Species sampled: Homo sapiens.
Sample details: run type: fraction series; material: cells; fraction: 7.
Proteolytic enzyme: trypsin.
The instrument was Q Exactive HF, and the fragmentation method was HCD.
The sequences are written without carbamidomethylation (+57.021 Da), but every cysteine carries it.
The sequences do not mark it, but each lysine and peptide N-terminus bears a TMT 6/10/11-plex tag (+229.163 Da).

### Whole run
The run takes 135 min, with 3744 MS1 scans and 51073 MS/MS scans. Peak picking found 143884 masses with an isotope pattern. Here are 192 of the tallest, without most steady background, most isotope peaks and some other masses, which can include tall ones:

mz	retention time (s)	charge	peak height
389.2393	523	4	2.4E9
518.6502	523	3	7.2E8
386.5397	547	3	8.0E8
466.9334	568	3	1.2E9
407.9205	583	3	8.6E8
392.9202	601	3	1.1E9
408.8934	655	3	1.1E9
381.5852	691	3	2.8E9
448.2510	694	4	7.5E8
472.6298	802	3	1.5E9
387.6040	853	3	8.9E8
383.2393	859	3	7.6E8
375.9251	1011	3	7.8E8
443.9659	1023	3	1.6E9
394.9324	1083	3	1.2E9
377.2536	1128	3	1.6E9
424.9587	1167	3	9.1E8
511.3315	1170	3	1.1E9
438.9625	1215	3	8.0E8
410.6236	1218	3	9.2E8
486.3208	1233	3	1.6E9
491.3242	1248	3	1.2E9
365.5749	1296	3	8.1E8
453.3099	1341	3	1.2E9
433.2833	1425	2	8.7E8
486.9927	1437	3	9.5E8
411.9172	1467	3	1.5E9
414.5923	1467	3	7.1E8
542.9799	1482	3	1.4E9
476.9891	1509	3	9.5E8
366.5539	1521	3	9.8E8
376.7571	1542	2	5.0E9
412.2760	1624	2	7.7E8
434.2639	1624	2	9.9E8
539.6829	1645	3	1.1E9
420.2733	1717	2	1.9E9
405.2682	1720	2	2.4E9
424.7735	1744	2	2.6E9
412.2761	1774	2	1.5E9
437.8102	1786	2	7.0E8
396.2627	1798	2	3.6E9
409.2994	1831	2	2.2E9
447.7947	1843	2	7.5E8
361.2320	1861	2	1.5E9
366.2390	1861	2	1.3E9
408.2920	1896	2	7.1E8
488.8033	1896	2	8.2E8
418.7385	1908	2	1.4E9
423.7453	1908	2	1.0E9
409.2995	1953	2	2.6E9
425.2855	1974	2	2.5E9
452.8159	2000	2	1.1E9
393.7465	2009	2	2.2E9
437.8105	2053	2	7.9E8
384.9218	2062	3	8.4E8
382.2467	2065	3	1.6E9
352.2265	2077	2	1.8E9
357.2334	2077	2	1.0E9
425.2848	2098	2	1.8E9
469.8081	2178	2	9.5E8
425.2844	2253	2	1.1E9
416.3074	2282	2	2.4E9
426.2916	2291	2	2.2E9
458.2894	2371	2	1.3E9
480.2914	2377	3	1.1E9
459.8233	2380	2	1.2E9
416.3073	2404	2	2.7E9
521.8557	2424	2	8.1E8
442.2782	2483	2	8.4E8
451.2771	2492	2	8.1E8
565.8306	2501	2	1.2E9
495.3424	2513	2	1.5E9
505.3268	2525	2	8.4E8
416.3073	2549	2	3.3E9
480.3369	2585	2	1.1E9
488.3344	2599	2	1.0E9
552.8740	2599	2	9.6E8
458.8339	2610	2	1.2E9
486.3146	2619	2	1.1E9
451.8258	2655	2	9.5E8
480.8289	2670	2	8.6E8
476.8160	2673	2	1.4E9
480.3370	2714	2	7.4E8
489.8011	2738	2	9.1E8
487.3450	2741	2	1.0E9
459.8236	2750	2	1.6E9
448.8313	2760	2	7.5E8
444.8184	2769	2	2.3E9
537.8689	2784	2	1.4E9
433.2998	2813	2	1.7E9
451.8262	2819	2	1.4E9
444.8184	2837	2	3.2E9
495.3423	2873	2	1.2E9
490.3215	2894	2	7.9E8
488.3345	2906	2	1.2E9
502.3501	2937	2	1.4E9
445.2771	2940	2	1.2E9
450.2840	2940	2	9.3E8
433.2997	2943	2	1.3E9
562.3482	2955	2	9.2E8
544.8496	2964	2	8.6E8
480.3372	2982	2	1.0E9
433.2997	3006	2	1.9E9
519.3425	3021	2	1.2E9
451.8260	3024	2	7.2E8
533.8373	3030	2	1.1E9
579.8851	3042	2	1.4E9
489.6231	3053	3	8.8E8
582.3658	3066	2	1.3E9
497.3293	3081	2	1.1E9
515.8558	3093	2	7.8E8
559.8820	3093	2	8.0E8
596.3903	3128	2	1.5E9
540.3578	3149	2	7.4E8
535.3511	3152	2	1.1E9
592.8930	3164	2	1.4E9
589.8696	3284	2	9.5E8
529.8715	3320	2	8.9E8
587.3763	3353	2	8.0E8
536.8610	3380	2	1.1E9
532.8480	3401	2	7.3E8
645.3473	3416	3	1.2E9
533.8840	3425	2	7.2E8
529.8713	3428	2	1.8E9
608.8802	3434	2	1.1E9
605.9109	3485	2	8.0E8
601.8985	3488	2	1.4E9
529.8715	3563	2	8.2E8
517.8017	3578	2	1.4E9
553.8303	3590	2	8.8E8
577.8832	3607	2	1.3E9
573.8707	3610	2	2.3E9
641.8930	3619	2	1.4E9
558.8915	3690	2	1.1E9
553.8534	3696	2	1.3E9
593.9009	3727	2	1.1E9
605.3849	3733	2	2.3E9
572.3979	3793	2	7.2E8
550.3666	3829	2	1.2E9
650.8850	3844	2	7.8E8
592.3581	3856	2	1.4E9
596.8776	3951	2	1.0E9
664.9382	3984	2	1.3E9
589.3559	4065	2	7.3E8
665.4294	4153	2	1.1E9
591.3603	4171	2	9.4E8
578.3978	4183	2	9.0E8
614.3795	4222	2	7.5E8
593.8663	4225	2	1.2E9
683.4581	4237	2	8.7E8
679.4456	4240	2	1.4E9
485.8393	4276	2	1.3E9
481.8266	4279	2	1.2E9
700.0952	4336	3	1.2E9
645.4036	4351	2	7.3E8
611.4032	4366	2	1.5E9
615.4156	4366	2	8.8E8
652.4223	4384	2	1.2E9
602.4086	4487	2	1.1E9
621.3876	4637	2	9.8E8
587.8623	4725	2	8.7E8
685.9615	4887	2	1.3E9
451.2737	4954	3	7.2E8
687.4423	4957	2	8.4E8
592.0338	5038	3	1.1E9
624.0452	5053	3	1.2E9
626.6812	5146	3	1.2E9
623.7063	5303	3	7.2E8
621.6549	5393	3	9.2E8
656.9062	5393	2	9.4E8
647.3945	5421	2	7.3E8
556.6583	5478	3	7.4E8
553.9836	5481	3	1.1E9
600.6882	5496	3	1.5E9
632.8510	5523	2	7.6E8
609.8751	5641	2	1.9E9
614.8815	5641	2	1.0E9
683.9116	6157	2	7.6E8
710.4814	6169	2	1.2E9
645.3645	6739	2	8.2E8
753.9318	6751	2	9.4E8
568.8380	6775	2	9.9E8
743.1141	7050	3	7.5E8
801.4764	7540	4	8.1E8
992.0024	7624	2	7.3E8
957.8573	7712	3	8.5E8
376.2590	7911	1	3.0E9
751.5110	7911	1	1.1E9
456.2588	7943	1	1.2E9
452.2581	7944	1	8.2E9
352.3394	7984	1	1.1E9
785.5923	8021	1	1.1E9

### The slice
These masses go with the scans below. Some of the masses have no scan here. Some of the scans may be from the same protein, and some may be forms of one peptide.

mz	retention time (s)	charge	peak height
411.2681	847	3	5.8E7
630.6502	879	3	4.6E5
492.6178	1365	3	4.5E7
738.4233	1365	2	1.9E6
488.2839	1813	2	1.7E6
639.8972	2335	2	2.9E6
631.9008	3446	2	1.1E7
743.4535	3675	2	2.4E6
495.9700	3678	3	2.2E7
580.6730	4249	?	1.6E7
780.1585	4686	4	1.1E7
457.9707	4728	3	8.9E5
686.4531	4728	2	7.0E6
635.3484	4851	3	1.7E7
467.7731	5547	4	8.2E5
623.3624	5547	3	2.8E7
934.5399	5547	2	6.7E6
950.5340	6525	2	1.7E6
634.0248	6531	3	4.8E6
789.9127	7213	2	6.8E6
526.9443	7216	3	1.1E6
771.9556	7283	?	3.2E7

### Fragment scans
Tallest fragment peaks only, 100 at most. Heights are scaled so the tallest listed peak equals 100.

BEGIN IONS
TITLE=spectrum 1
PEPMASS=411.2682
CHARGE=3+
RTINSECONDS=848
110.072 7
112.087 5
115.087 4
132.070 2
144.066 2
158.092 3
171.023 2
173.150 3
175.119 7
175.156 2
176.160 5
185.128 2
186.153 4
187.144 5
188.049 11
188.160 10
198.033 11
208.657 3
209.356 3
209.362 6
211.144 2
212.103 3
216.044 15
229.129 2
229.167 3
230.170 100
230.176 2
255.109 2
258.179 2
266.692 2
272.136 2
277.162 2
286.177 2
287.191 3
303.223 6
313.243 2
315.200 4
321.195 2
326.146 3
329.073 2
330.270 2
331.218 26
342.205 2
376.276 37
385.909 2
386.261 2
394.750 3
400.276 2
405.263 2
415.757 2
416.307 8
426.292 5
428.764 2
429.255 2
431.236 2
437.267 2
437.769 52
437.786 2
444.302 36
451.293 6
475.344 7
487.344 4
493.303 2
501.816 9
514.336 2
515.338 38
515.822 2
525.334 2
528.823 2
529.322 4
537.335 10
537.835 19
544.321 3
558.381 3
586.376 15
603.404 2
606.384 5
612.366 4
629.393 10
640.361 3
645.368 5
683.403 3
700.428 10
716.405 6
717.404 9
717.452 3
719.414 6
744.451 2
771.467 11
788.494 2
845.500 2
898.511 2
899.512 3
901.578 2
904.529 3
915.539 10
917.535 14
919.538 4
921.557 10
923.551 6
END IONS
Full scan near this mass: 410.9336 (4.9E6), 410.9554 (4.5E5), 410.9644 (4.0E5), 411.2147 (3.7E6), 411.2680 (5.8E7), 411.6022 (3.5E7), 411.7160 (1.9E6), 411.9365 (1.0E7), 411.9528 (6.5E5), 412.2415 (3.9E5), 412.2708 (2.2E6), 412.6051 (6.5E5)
ID: TIAANRK
Certainty: secure
Source protein: Phenylalanine--tRNA ligase beta subunit (FARSB, Q9NSD9)
Annotated peaks: 112.087 [Imm-R-NH3], 230.170 [whole tag], 258.179 [y2-NH3++], 266.692 [y2++], 303.223 [a1], 315.200 [y3-NH3++], 331.218 [b1], 376.276 [y1], 394.750 [y5++], 405.263 [precursor-H2O+++], 416.307 [a2], 426.292 [b2-H2O], 428.764 [b6++], 444.302 [b2], 451.293 [y6++], 487.344 [a3], 515.338 [b3], 558.381 [a4], 586.376 [b4], 629.393 [y3-NH3], 717.452 [y4], 771.467 [y5-NH3], 788.494 [y5], 901.578 [y6]

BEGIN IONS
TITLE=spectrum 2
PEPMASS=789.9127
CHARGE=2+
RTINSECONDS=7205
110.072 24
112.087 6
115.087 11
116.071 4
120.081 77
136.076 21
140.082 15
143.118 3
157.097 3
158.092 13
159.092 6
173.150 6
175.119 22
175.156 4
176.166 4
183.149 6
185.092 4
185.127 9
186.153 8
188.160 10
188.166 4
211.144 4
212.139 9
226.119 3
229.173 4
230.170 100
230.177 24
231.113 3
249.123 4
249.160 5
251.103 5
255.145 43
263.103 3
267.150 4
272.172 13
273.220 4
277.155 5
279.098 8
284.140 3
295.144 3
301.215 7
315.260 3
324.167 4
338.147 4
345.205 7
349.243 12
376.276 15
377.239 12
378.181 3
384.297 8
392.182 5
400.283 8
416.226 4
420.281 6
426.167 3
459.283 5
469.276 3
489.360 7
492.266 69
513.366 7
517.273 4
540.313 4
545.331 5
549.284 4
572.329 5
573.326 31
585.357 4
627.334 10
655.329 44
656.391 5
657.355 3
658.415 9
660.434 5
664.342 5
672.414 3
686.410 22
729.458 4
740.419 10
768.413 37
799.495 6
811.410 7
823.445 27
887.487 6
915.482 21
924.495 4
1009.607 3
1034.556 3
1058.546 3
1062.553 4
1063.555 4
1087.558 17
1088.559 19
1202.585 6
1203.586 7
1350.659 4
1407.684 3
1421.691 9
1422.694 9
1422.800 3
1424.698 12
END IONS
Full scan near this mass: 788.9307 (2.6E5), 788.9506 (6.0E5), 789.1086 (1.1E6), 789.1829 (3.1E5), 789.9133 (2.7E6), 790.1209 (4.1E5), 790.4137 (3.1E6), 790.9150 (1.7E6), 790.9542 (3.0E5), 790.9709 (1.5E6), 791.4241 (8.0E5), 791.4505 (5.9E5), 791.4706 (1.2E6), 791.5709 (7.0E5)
ID: FDYIFFTGSPR
Certainty: secure
Source protein: Aldehyde dehydrogenase family 3 member B1 (ALDH3B1, P43353)
Annotated peaks: 112.087 [Imm-R-NH3], 120.081 [Imm-F], 136.076 [Imm-Y], 157.097 [int(SP-CO)], 158.092 [y1-NH3], 175.119 [y1], 185.092 [int(SP)], 230.170 [whole tag], 231.113 [int(FT-H2O)], 249.123 [int(FT)], 249.160 [int(YI-CO)], 251.103 [int(DY-CO)], 255.145 [y2-NH3], 267.150 [int(FF-CO)], 272.172 [y2], 277.155 [int(YI)], 279.098 [int(DY)], 295.144 [int(FF)], 349.243 [a1], 377.239 [b1], 392.182 [int(DYI)], 416.226 [y4], 492.266 [b2], 517.273 [y5], 627.334 [a3], 655.329 [b3], 664.342 [y6], 740.419 [a4], 768.413 [b4], 811.410 [y7], 887.487 [a5], 915.482 [b5], 924.495 [y8], 1034.556 [a6], 1062.553 [b6], 1063.555 [b6 iso1], 1087.558 [y9], 1088.559 [y9 iso1], 1202.585 [y10], 1203.586 [y10 iso1]

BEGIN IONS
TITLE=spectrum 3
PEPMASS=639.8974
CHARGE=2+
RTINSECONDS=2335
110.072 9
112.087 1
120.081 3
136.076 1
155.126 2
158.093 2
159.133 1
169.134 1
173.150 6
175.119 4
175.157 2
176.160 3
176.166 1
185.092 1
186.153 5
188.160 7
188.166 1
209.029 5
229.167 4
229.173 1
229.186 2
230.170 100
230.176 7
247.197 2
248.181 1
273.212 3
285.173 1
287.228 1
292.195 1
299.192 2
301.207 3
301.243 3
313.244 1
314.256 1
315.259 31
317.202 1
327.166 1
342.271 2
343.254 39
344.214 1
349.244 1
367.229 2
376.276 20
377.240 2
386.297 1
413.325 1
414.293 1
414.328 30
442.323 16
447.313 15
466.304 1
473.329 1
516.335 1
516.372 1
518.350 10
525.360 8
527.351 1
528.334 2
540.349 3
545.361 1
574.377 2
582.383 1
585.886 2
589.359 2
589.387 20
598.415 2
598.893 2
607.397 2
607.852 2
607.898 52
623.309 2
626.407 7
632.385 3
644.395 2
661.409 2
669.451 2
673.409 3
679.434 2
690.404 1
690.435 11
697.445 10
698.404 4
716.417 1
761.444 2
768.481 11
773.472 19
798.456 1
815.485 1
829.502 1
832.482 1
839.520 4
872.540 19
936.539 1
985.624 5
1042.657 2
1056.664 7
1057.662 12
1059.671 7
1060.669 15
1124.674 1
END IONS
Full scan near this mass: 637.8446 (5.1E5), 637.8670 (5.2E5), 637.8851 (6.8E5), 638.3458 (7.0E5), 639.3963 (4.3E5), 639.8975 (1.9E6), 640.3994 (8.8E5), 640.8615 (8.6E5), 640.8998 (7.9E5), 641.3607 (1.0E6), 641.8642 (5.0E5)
ID: IVM(+15.99)TAAAK
Certainty: secure
Source protein: Aldehyde dehydrogenase family 3 member B1 (ALDH3B1, P43353)
Annotated peaks: 230.170 [whole tag], 315.259 [a1], 343.254 [b1], 376.276 [y1], 414.328 [a2], 442.323 [b2], 447.313 [y2], 518.350 [y3], 525.360 [b3-CH4SO], 589.359 [b3], 589.387 [y4], 607.898 [precursor-CH4SO++], 626.407 [b4-CH4SO], 673.409 [y5-NH3], 690.404 [b4], 690.435 [y5], 697.445 [b5-CH4SO], 761.444 [b5], 768.481 [b6-CH4SO], 773.472 [y6-CH4SO], 832.482 [b6], 839.520 [b7-CH4SO], 872.540 [y7-CH4SO], 936.539 [y7]

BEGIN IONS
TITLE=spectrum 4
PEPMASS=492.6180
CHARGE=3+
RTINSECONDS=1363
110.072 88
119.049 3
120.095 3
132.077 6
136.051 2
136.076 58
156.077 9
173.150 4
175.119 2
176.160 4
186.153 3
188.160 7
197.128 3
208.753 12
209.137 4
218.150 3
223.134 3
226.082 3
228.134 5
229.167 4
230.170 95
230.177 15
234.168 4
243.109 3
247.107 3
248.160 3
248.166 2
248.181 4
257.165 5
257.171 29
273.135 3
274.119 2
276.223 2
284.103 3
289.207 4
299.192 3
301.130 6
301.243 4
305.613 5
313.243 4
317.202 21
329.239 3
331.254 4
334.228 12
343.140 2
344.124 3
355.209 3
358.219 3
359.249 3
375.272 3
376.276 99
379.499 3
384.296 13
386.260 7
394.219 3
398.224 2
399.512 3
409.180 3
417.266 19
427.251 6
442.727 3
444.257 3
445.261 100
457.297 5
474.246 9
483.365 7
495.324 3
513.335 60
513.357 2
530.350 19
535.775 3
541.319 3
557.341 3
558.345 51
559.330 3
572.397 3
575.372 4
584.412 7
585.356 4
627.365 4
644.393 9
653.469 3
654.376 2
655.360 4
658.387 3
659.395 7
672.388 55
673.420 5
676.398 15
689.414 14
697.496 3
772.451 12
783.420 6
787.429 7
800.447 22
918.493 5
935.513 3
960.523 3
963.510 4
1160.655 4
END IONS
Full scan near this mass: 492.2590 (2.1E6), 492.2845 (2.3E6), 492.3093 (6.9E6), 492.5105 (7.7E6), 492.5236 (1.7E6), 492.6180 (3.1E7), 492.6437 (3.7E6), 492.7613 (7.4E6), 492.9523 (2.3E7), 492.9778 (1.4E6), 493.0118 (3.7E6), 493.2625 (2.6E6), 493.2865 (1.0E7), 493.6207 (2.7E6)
ID: SQLNQYHK
Certainty: secure
Source protein: Protein POF1B (POF1B, Q8WVV4)
Annotated peaks: 110.072 [Imm-H], 136.076 [Imm-Y], 228.134 [int(LN)], 230.170 [whole tag], 243.109 [int(NQ)], 257.171 [y2++], 273.135 [int(YH-CO)], 289.207 [a1], 301.130 [int(YH)], 317.202 [b1], 359.249 [y1-NH3], 376.276 [y1], 394.219 [y4-NH3++], 417.266 [a2], 427.251 [b2-H2O], 445.261 [b2], 495.324 [y2-H2O], 513.335 [y2], 530.350 [a3], 541.319 [b3-NH3], 558.345 [b3], 644.393 [a4], 654.376 [b4-H2O], 655.360 [b4-NH3], 658.387 [y3-H2O], 672.388 [b4], 676.398 [y3], 772.451 [a5], 783.420 [b5-NH3], 787.429 [y4-NH3], 800.447 [b5], 918.493 [y5], 935.513 [a6], 963.510 [b6]

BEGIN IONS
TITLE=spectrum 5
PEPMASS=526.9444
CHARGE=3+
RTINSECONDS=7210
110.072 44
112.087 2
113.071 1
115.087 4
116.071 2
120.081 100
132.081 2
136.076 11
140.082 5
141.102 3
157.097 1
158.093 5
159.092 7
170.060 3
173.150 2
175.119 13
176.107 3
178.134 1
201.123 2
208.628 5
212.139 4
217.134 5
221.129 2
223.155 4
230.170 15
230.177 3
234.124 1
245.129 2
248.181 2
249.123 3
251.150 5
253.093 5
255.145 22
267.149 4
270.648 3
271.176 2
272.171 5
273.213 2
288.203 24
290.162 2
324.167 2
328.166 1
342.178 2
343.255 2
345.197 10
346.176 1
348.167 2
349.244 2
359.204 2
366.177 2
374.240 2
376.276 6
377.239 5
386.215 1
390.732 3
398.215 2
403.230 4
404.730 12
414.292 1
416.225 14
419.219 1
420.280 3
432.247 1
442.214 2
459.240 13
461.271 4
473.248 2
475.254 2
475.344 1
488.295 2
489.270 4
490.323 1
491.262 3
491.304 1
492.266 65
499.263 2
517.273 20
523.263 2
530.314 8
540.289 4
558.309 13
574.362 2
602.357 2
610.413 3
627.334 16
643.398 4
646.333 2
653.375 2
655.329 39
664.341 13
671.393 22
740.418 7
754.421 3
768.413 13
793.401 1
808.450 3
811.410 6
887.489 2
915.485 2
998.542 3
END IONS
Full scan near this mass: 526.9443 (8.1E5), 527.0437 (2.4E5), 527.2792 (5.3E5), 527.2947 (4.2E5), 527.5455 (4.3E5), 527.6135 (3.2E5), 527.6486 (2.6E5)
Same neutral mass as scan 2, at another charge and at about the same time. The peaks in common include scan 2's b4, b5, y1, y2, y4, y5, y6 and y7.
ID: FDYIFFTGSPR
Certainty: secure
Source protein: Aldehyde dehydrogenase family 3 member B1 (ALDH3B1, P43353)
Annotated peaks: 112.087 [Imm-R-NH3], 120.081 [Imm-F], 136.076 [Imm-Y], 158.093 [y1-NH3], 175.119 [y1], 221.129 [int(FT-CO)], 230.170 [whole tag], 249.123 [int(FT)], 255.145 [y2-NH3], 272.171 [y2], 342.178 [y3-NH3], 349.244 [a1], 359.204 [y3], 377.239 [b1], 398.215 [y4-H2O], 416.225 [y4], 492.266 [b2], 499.263 [y5-H2O], 517.273 [y5], 627.334 [a3], 646.333 [y6-H2O], 655.329 [b3], 664.341 [y6], 740.418 [a4], 768.413 [b4], 793.401 [y7-H2O], 811.410 [y7], 887.489 [a5], 915.485 [b5]

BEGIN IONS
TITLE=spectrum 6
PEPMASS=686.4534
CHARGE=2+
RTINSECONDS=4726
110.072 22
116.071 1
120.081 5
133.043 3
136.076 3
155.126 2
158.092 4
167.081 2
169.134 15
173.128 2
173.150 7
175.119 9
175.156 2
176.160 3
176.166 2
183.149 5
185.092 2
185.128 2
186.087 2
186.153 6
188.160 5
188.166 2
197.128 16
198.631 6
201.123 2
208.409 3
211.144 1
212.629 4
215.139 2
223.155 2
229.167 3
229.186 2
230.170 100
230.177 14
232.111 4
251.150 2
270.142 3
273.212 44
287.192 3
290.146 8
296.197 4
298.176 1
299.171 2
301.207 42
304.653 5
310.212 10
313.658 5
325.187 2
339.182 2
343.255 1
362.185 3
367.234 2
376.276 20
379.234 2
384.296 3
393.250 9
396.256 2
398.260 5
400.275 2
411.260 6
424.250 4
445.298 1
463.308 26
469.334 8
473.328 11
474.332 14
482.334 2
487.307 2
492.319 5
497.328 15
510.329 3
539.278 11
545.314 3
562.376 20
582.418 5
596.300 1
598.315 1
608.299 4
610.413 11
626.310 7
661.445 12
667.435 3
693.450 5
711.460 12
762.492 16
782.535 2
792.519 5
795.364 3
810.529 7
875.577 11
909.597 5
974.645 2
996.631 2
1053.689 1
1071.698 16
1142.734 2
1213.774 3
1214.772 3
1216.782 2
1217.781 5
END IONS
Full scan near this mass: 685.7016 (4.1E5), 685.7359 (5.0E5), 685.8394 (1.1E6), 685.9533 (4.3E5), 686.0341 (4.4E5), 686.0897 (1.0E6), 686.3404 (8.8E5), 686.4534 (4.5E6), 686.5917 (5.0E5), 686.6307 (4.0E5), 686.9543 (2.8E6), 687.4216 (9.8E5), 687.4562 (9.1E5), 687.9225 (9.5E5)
ID: APVLTVVSK
Certainty: secure
Source protein: Unconventional myosin-XIX (MYO19, Q96H55)
Annotated peaks: 230.170 [whole tag], 273.212 [a1], 301.207 [b1], 310.212 [int(PVL)], 376.276 [y1], 398.260 [b2], 411.260 [int(PVLT)], 445.298 [y2-H2O], 463.308 [y2], 469.334 [a3], 497.328 [b3], 510.329 [int(PVLTV)], 562.376 [y3], 582.418 [a4], 610.413 [b4], 661.445 [y4], 693.450 [b5-H2O], 711.460 [b5], 762.492 [y5], 782.535 [a6], 792.519 [b6-H2O], 810.529 [b6], 875.577 [y6], 909.597 [b7], 974.645 [y7], 996.631 [b8], 1053.689 [y8-H2O], 1071.698 [y8]

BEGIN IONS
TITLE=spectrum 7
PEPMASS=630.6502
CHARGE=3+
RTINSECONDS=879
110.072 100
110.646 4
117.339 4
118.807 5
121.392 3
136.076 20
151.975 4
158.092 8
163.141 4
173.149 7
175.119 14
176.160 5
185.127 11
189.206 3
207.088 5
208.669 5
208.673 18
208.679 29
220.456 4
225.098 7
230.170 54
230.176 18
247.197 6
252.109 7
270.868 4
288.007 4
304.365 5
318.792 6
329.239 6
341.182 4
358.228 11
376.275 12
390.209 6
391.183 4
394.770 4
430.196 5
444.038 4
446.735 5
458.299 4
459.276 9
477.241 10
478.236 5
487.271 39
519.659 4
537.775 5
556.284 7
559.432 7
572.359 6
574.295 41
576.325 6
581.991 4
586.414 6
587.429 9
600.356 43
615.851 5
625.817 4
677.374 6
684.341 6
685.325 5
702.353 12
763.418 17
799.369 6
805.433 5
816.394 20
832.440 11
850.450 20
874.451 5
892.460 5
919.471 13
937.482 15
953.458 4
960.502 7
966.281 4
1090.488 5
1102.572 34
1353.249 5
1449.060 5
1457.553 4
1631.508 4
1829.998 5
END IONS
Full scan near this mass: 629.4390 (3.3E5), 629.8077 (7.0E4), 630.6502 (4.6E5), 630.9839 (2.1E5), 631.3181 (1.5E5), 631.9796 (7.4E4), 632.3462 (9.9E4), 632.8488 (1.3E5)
ID: QEIYSSHNQPSTGGR
Certainty: secure
Source protein: Protein POF1B (POF1B, Q8WVV4)
Annotated peaks: 110.072 [Imm-H], 136.076 [Imm-Y], 158.092 [y1-NH3], 175.119 [y1], 207.088 [int(SH-H2O)], 225.098 [int(SH)], 230.170 [whole tag], 252.109 [int(HN)], 358.228 [b1], 390.209 [y4], 459.276 [a2], 477.241 [y5], 487.271 [b2], 537.775 [b7++], 556.284 [y6-H2O], 572.359 [a3], 574.295 [y6], 600.356 [b3], 684.341 [y7-H2O], 685.325 [y7-NH3], 702.353 [y7], 763.418 [b4], 799.369 [y8-NH3], 816.394 [y8], 832.440 [b5-H2O], 850.450 [b5], 919.471 [b6-H2O], 937.482 [b6], 953.458 [y9]

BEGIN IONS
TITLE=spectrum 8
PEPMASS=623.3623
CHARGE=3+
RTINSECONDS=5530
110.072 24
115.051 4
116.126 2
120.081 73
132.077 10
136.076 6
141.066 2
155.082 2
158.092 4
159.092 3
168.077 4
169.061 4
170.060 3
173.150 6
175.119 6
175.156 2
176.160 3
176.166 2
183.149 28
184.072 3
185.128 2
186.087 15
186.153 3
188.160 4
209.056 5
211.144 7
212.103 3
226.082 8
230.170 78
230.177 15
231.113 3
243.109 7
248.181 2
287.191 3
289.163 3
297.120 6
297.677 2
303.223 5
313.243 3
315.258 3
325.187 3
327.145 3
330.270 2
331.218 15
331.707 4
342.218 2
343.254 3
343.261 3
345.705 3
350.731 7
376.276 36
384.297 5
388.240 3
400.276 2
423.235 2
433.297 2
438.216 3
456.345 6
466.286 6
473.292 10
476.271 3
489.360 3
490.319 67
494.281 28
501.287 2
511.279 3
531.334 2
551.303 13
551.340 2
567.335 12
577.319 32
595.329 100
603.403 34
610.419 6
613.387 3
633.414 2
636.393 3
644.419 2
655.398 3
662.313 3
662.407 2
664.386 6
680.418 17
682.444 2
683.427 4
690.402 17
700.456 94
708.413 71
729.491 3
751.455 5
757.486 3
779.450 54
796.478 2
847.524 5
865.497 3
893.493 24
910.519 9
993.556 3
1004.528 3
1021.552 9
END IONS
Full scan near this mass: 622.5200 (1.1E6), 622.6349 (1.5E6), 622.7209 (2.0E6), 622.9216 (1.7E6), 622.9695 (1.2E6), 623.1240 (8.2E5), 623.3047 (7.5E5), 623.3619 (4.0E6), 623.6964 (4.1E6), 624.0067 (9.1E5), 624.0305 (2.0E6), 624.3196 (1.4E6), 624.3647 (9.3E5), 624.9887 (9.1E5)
ID: TYTIANQFPLNK
Certainty: secure
Source protein: Phenylalanine--tRNA ligase beta subunit (FARSB, Q9NSD9)
Annotated peaks: 120.081 [Imm-F], 136.076 [Imm-Y], 158.092 [int(AN-CO)], 183.149 [int(PL-CO)], 185.128 [int(IA)], 186.087 [int(AN)], 211.144 [int(PL)], 230.170 [whole tag], 243.109 [int(NQ)], 303.223 [a1], 325.187 [int(PLN)], 331.218 [b1], 342.218 [y4-NH3++], 350.731 [y4++], 376.276 [y1], 466.286 [a2], 473.292 [y2-NH3], 476.271 [b2-H2O], 490.319 [y2], 494.281 [b2], 567.335 [a3], 577.319 [b3-H2O], 595.329 [b3], 603.403 [y3], 680.418 [a4], 682.444 [y4-H2O], 683.427 [y4-NH3], 690.402 [b4-H2O], 700.456 [y4], 708.413 [b4], 751.455 [a5], 779.450 [b5], 847.524 [y5], 865.497 [a6], 893.493 [b6], 993.556 [a7], 1004.528 [b7-NH3], 1021.552 [b7]

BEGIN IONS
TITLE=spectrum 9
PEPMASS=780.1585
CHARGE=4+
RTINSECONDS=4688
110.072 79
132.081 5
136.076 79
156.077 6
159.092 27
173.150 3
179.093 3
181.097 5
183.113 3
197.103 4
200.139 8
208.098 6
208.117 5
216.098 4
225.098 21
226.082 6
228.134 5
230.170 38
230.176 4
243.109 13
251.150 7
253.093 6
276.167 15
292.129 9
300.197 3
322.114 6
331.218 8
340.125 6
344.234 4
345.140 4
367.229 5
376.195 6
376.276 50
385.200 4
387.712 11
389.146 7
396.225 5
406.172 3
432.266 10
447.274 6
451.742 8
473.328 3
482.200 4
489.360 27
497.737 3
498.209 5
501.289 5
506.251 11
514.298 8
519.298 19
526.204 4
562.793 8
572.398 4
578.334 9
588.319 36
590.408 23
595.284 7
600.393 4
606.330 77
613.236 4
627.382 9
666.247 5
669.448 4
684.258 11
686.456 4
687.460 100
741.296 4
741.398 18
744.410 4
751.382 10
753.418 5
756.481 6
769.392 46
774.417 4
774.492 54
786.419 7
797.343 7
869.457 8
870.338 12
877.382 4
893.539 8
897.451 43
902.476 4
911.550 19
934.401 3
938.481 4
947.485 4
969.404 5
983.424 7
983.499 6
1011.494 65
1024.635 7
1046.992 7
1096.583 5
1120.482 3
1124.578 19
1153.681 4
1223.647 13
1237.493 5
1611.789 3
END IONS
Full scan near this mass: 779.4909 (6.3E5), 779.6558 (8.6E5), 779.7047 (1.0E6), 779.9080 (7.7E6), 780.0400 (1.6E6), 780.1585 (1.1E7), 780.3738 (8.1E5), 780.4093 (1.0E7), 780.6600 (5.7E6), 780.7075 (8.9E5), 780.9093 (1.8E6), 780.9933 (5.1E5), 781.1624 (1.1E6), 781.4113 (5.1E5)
ID: TTSSYQNLVWSDHSQELHSPTLK at M+1
Certainty: secure
Source protein: Protein POF1B (POF1B, Q8WVV4)
Annotated peaks: 110.072 [Imm-H], 136.076 [Imm-Y], 159.092 [Imm-W], 197.103 [int(HS-CO)], 200.139 [int(NL-CO)], 216.098 [int(SQ)], 225.098 [int(HS)], 228.134 [int(NL)], 230.170 [whole tag], 243.109 [int(QN)], 251.150 [int(LH)], 253.093 [int(DH)], 292.129 [int(YQ)], 322.114 [int(SDH-H2O)], 331.218 [b1], 340.125 [int(SDH)], 344.234 [y4++], 345.140 [int(SQE)], 376.276 [y1], 389.146 [int(WSD)], 406.172 [int(YQN)], 432.266 [b2], 447.274 [y6-H2O++], 482.200 [int(HSQE)], 489.360 [y2], 501.289 [b3-H2O], 519.298 [b3], 526.204 [int(WSDH)], 572.398 [y3-H2O], 578.334 [a4], 588.319 [b4-H2O], 590.408 [y3], 606.330 [b4], 669.448 [y4-H2O], 687.460 [y4], 741.398 [a5], 744.410 [y11-H2O++], 751.382 [b5-H2O], 753.418 [y11++], 756.481 [y5-H2O], 769.392 [b5], 774.492 [y5], 869.457 [a6], 893.539 [y6-H2O], 897.451 [b6], 911.550 [y6], 938.481 [y14-H2O++], 947.485 [y14++], 983.499 [a7], 1011.494 [b7], 1024.635 [y7], 1046.992 [b16++], 1096.583 [a8], 1124.578 [b8], 1153.681 [y8], 1223.647 [b9], 1611.789 [b12]

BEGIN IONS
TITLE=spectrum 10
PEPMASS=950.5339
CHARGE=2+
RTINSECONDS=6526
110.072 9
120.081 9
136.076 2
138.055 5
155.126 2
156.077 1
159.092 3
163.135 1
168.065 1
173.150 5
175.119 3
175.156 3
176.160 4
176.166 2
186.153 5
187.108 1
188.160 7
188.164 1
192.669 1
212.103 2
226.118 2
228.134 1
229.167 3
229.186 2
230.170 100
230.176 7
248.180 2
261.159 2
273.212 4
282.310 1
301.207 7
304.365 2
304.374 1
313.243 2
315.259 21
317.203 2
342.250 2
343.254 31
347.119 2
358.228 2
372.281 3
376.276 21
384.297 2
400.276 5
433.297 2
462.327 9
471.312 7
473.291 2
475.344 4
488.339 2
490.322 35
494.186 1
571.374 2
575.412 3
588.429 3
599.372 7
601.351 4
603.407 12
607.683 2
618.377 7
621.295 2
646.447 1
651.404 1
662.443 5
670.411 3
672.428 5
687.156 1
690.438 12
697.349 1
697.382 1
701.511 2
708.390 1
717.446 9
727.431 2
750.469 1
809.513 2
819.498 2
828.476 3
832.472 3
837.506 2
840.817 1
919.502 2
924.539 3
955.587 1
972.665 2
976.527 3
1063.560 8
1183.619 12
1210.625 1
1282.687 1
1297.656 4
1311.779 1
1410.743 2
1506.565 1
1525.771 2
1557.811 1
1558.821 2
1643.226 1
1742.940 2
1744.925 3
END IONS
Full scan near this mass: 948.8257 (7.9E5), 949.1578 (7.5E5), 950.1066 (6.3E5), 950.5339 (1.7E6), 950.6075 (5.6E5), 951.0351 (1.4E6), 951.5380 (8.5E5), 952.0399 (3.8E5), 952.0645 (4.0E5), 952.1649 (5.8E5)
ID: LFLSFSGSDVQNK
Certainty: secure
Source protein: Sorting nexin-8 (SNX8, Q9Y5X2)
Annotated peaks: 120.081 [Imm-F], 228.134 [int(VQ)], 230.170 [whole tag], 261.159 [int(FL)], 315.259 [a1], 343.254 [b1], 347.119 [int(SGSD)], 376.276 [y1], 462.327 [a2], 473.291 [y2-NH3], 490.322 [b2], 575.412 [a3], 601.351 [y3-NH3], 603.407 [b3], 618.377 [y3], 662.443 [a4], 672.428 [b4-H2O], 690.438 [b4], 717.446 [y4], 809.513 [a5], 819.498 [b5-H2O], 832.472 [y5], 837.506 [b5], 919.502 [y6], 924.539 [b6], 976.527 [y7], 1063.560 [y8], 1183.619 [b9], 1210.625 [y9], 1282.687 [b10], 1297.656 [y10], 1410.743 [b11], 1557.811 [y12], 1558.821 [y12 iso1]
Probably mixed in: AVAQAGTVGTLLIVK, 2+, precursor 950.11. Ions: 400.276 [b2], 471.312 [b3], 475.344 [y2], 588.429 [y3], 599.372 [b4], 670.411 [b5], 701.511 [y4], 727.431 [b6], 828.476 [b7], 972.665 [y7], 1311.779 [b12]

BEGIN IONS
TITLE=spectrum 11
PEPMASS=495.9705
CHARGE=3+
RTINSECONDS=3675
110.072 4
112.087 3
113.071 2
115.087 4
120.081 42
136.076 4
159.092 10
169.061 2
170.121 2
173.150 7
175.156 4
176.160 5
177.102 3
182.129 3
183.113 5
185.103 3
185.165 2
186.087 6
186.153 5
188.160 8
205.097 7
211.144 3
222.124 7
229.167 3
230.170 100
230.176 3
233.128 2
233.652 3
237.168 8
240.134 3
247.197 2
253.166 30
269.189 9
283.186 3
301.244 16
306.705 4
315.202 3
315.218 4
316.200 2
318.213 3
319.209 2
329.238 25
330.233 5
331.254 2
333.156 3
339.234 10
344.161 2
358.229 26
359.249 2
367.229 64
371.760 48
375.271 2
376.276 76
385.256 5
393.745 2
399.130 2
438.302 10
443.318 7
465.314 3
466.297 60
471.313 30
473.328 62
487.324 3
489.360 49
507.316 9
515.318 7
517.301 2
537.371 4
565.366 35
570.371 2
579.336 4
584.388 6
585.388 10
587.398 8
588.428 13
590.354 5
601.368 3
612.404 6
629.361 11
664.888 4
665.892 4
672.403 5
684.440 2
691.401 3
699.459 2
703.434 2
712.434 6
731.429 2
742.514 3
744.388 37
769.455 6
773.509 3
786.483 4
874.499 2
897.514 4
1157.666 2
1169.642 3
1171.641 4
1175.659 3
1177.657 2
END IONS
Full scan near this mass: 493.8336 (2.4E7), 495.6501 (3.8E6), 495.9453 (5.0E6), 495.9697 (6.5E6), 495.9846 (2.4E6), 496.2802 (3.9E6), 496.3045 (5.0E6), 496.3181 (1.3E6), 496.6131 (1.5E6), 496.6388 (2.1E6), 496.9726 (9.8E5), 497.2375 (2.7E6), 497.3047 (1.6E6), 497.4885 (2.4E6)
ID: VWNDLRPK
Certainty: secure
Source protein: Sorting nexin-8 (SNX8, Q9Y5X2)
Annotated peaks: 112.087 [Imm-R-NH3], 159.092 [Imm-W], 230.170 [whole tag], 237.168 [y2++], 301.244 [a1], 306.705 [y3-NH3++], 315.218 [y3++], 329.238 [b1], 359.249 [y1-NH3], 371.760 [y4++], 376.276 [y1], 473.328 [y2], 487.324 [a2], 515.318 [b2], 579.336 [y7++], 601.368 [a3], 612.404 [y3-NH3], 629.361 [b3], 742.514 [y4], 744.388 [b4], 1157.666 [y7]

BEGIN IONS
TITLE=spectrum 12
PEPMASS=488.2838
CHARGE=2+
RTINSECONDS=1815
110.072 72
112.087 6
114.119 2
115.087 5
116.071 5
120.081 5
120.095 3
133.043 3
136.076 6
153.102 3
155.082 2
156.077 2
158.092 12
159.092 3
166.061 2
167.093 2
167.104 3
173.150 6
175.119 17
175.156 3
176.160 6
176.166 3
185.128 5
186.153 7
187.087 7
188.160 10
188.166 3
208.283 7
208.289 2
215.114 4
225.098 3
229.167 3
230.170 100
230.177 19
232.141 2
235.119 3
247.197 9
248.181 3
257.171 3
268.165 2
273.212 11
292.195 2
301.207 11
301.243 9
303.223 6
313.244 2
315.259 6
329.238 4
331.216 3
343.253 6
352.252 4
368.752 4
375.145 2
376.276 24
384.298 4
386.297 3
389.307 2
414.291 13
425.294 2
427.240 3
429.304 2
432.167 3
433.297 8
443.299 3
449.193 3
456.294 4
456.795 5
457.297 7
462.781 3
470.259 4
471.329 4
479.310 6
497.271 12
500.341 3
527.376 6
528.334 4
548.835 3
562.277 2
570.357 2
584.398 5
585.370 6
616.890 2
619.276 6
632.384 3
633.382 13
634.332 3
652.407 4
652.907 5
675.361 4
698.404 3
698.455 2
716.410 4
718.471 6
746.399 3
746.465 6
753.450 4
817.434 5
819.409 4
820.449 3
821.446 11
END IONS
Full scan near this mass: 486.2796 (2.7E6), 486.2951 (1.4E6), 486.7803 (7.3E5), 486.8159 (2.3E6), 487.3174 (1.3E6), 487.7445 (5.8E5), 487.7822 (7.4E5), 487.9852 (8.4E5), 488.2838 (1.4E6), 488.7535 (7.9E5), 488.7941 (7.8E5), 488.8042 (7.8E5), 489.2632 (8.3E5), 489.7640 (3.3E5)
ID: ALLGCGR
Certainty: secure
Source protein: Aldehyde dehydrogenase family 3 member B1 (ALDH3B1, P43353)
Annotated peaks: 112.087 [Imm-R-NH3], 133.043 [Imm-C(cam)], 158.092 [y1-NH3], 175.119 [y1], 215.114 [y2-NH3], 225.098 [y4++], 230.170 [whole tag], 232.141 [y2], 273.212 [a1], 301.207 [b1], 375.145 [y3-NH3], 386.297 [a2], 414.291 [b2], 432.167 [y4-NH3], 449.193 [y4], 527.376 [b3], 562.277 [y5], 584.398 [b4], 675.361 [y6]

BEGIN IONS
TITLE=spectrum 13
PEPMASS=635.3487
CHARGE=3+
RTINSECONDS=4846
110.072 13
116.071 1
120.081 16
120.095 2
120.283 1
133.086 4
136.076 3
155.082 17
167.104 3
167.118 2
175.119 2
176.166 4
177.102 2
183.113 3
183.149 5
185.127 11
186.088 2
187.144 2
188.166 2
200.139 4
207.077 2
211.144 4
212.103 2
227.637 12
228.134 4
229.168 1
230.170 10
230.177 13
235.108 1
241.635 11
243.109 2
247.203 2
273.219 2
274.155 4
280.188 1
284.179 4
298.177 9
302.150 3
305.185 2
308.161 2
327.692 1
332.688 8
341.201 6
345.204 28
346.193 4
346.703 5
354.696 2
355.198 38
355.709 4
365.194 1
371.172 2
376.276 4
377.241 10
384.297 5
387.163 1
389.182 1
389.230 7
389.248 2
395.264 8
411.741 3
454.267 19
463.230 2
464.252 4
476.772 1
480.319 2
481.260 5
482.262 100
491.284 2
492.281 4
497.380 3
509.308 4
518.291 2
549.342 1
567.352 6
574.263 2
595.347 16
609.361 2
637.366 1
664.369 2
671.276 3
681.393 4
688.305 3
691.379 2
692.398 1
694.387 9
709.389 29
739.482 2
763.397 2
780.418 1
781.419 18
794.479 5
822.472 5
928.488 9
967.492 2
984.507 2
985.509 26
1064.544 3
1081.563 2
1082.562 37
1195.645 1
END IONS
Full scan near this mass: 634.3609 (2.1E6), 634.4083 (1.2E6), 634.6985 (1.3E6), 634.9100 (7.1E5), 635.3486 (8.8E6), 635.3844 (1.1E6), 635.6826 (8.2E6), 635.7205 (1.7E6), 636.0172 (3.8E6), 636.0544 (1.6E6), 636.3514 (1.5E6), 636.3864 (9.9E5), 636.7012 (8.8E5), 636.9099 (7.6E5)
ID: no reliable match

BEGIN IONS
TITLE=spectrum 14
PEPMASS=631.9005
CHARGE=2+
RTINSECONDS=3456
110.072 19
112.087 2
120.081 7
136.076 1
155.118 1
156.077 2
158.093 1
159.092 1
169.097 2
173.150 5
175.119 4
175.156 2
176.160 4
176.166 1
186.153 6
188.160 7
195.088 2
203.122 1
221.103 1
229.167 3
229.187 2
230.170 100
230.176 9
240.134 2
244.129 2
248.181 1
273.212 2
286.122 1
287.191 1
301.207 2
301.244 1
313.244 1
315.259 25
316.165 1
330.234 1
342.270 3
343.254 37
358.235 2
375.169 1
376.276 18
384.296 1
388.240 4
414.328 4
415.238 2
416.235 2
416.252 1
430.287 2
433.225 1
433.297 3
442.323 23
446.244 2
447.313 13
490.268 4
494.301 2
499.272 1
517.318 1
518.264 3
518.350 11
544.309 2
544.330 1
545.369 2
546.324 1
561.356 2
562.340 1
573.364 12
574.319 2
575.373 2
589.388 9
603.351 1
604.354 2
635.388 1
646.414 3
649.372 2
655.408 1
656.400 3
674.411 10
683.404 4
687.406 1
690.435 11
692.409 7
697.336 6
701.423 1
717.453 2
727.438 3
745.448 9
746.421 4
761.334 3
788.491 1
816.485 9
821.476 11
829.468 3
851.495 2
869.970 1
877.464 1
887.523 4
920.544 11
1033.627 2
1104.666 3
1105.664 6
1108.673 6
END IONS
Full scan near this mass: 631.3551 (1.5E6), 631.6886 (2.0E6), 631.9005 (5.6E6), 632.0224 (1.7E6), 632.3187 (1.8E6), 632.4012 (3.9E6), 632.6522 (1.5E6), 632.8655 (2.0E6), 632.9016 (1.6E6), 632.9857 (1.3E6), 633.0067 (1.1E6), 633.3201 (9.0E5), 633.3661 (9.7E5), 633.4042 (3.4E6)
Relative to scan 3, this peptide measures about 15.99 Da lighter. Shared peaks include scan 3's b1, b2, y1, y2, y3, y4 and y5. Shifted by that mass: scan 3's b3 to 573.364, b4 to 674.411, b5 to 745.448, b6 to 816.485, y7 to 920.544.
ID: IVMTAAAK
Certainty: secure
Source protein: Aldehyde dehydrogenase family 3 member B1 (ALDH3B1, P43353)
Annotated peaks: 230.170 [whole tag], 244.129 [int(TAA)], 315.259 [a1], 343.254 [b1], 375.169 [int(MTAA)], 376.276 [y1], 414.328 [a2], 430.287 [y2-NH3], 442.323 [b2], 447.313 [y2], 518.350 [y3], 545.369 [a3], 573.364 [b3], 589.388 [y4], 646.414 [a4], 656.400 [b4-H2O], 674.411 [b4], 690.435 [y5], 717.453 [a5], 727.438 [b5-H2O], 745.448 [b5], 788.491 [a6], 816.485 [b6], 821.476 [y6], 887.523 [b7], 920.544 [y7]

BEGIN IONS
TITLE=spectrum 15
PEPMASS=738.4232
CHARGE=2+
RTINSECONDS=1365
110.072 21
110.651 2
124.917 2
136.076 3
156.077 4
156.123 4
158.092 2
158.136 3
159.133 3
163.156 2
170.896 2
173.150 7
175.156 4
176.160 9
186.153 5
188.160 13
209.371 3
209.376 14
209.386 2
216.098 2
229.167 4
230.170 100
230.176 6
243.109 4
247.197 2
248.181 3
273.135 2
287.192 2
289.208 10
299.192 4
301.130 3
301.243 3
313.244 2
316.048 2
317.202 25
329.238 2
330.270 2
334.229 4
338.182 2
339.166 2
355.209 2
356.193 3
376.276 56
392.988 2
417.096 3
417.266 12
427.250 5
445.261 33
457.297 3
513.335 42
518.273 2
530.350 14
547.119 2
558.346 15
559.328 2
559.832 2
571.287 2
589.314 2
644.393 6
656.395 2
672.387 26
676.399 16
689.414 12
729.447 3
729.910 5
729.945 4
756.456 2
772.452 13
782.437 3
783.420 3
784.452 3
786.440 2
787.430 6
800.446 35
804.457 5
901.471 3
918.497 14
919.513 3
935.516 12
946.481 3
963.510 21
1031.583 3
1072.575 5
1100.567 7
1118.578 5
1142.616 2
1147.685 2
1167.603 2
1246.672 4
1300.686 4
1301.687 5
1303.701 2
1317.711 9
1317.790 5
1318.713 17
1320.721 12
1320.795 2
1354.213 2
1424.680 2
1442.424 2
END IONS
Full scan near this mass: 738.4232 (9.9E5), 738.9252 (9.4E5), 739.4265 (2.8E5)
The same neutral mass as scan 4, in a different charge state and at about the same time. Shared peaks include scan 4's b3, b4, b5, b6, y1, y2, y3 and y5.
ID: SQLNQYHK
Certainty: secure
Source protein: Protein POF1B (POF1B, Q8WVV4)
Annotated peaks: 110.072 [Imm-H], 136.076 [Imm-Y], 230.170 [whole tag], 243.109 [int(NQ)], 273.135 [int(YH-CO)], 289.208 [a1], 301.130 [int(YH)], 317.202 [b1], 356.193 [int(QLN)], 376.276 [y1], 417.266 [a2], 427.250 [b2-H2O], 445.261 [b2], 513.335 [y2], 530.350 [a3], 558.346 [b3], 644.393 [a4], 672.387 [b4], 676.399 [y3], 729.910 [precursor-NH3++], 772.452 [a5], 782.437 [b5-H2O], 783.420 [b5-NH3], 787.430 [y4-NH3], 800.446 [b5], 804.457 [y4], 901.471 [y5-NH3], 918.497 [y5], 935.516 [a6], 946.481 [b6-NH3], 963.510 [b6], 1031.583 [y6], 1072.575 [a7], 1100.567 [b7], 1142.616 [y7-NH3]

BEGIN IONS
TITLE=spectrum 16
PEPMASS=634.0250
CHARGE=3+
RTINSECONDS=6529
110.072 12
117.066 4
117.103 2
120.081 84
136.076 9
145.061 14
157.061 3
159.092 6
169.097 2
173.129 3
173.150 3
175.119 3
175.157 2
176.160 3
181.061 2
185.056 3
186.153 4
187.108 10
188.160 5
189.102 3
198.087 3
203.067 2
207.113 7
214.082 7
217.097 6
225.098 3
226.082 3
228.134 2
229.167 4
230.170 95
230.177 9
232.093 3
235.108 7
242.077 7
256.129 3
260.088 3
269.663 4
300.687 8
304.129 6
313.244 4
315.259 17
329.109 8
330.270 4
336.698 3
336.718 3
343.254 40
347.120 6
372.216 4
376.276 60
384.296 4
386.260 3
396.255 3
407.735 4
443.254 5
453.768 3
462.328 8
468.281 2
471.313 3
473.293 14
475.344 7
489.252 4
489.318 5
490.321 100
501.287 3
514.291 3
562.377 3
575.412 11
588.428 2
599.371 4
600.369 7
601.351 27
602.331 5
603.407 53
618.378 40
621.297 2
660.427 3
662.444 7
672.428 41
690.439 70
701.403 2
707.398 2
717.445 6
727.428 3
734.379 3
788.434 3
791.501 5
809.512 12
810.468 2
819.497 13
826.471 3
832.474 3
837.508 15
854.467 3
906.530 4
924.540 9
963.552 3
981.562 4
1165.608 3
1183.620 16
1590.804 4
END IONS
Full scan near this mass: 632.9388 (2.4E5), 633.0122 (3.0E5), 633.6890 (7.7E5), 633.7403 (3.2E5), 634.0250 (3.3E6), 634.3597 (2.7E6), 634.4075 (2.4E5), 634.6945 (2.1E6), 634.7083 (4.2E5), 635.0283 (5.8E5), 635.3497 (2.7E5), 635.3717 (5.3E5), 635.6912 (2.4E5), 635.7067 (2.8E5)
The same neutral mass as scan 10, in a different charge state and at about the same time. Shared peaks include scan 10's b4, b5, b6, b9, y1, y3, y4 and y5.
ID: LFLSFSGSDVQNK
Certainty: secure
Source protein: Sorting nexin-8 (SNX8, Q9Y5X2)
Annotated peaks: 117.066 [int(SG-CO)], 120.081 [Imm-F], 145.061 [int(SG)], 185.056 [int(SD-H2O)], 203.067 [int(SD)], 207.113 [int(SF-CO)], 214.082 [int(SGS-H2O)], 217.097 [int(SF-H2O)], 228.134 [int(VQ)], 230.170 [whole tag], 232.093 [int(SGS)], 235.108 [int(SF)], 242.077 [int(GSD-H2O)], 260.088 [int(GSD)], 315.259 [a1], 343.254 [b1], 347.120 [int(SGSD)], 376.276 [y1], 407.735 [y5-H2O++], 462.328 [a2], 473.293 [y2-NH3], 490.321 [b2], 575.412 [a3], 600.369 [y3-H2O], 601.351 [y3-NH3], 603.407 [b3], 618.378 [y3], 662.444 [a4], 672.428 [b4-H2O], 690.439 [b4], 717.445 [y4], 809.512 [a5], 819.497 [b5-H2O], 832.474 [y5], 837.508 [b5], 906.530 [b6-H2O], 924.540 [b6], 963.552 [b7-H2O], 981.562 [b7], 1165.608 [b9-H2O], 1183.620 [b9]
Probably mixed in: AVAQAGTVGTLLIVK, 3+, precursor 633.74. Ions: 471.313 [b3], 475.344 [y2], 588.428 [y3], 599.371 [b4], 727.428 [b6]

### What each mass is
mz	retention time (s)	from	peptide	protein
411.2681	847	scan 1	TIAANRK	FARSB
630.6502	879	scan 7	QEIYSSHNQPSTGGR	POF1B
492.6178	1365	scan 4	SQLNQYHK	POF1B
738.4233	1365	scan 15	SQLNQYHK	POF1B
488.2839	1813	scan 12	ALLGCGR	ALDH3B1
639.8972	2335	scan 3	IVM(+15.99)TAAAK	ALDH3B1
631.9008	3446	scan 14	IVMTAAAK	ALDH3B1
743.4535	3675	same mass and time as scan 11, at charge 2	VWNDLRPK	SNX8
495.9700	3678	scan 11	VWNDLRPK	SNX8
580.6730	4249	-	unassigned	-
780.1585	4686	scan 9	TTSSYQNLVWSDHSQELHSPTLK at M+1	POF1B
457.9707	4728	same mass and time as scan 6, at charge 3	APVLTVVSK	MYO19
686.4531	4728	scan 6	APVLTVVSK	MYO19
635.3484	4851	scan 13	unassigned	-
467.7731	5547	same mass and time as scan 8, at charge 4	TYTIANQFPLNK	FARSB
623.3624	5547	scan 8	TYTIANQFPLNK	FARSB
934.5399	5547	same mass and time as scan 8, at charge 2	TYTIANQFPLNK	FARSB
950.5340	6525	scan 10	LFLSFSGSDVQNK	SNX8
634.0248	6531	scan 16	LFLSFSGSDVQNK	SNX8
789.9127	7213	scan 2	FDYIFFTGSPR	ALDH3B1
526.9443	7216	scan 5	FDYIFFTGSPR	ALDH3B1
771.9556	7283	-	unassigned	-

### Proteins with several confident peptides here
- Scans 1 and 8: 2 peptides of Phenylalanine--tRNA ligase beta subunit (FARSB, Q9NSD9). These scans cover residues 384-395 and 461-467 of its 589 residues.
- Scans 2, 3, 5, 12 and 14: 3 peptides of Aldehyde dehydrogenase family 3 member B1 (ALDH3B1, P43353). These scans cover residues 181-191, 195-202 and 296-302 of its 468 residues.
- Scans 4, 7, 9 and 15: 3 peptides of Protein POF1B (POF1B, Q8WVV4). These scans cover residues 80-102, 480-487 and 529-543 of its 589 residues.
- Scans 10, 11 and 16: 2 peptides of Sorting nexin-8 (SNX8, Q9Y5X2). These scans cover residues 173-185 and 432-439 of its 465 residues.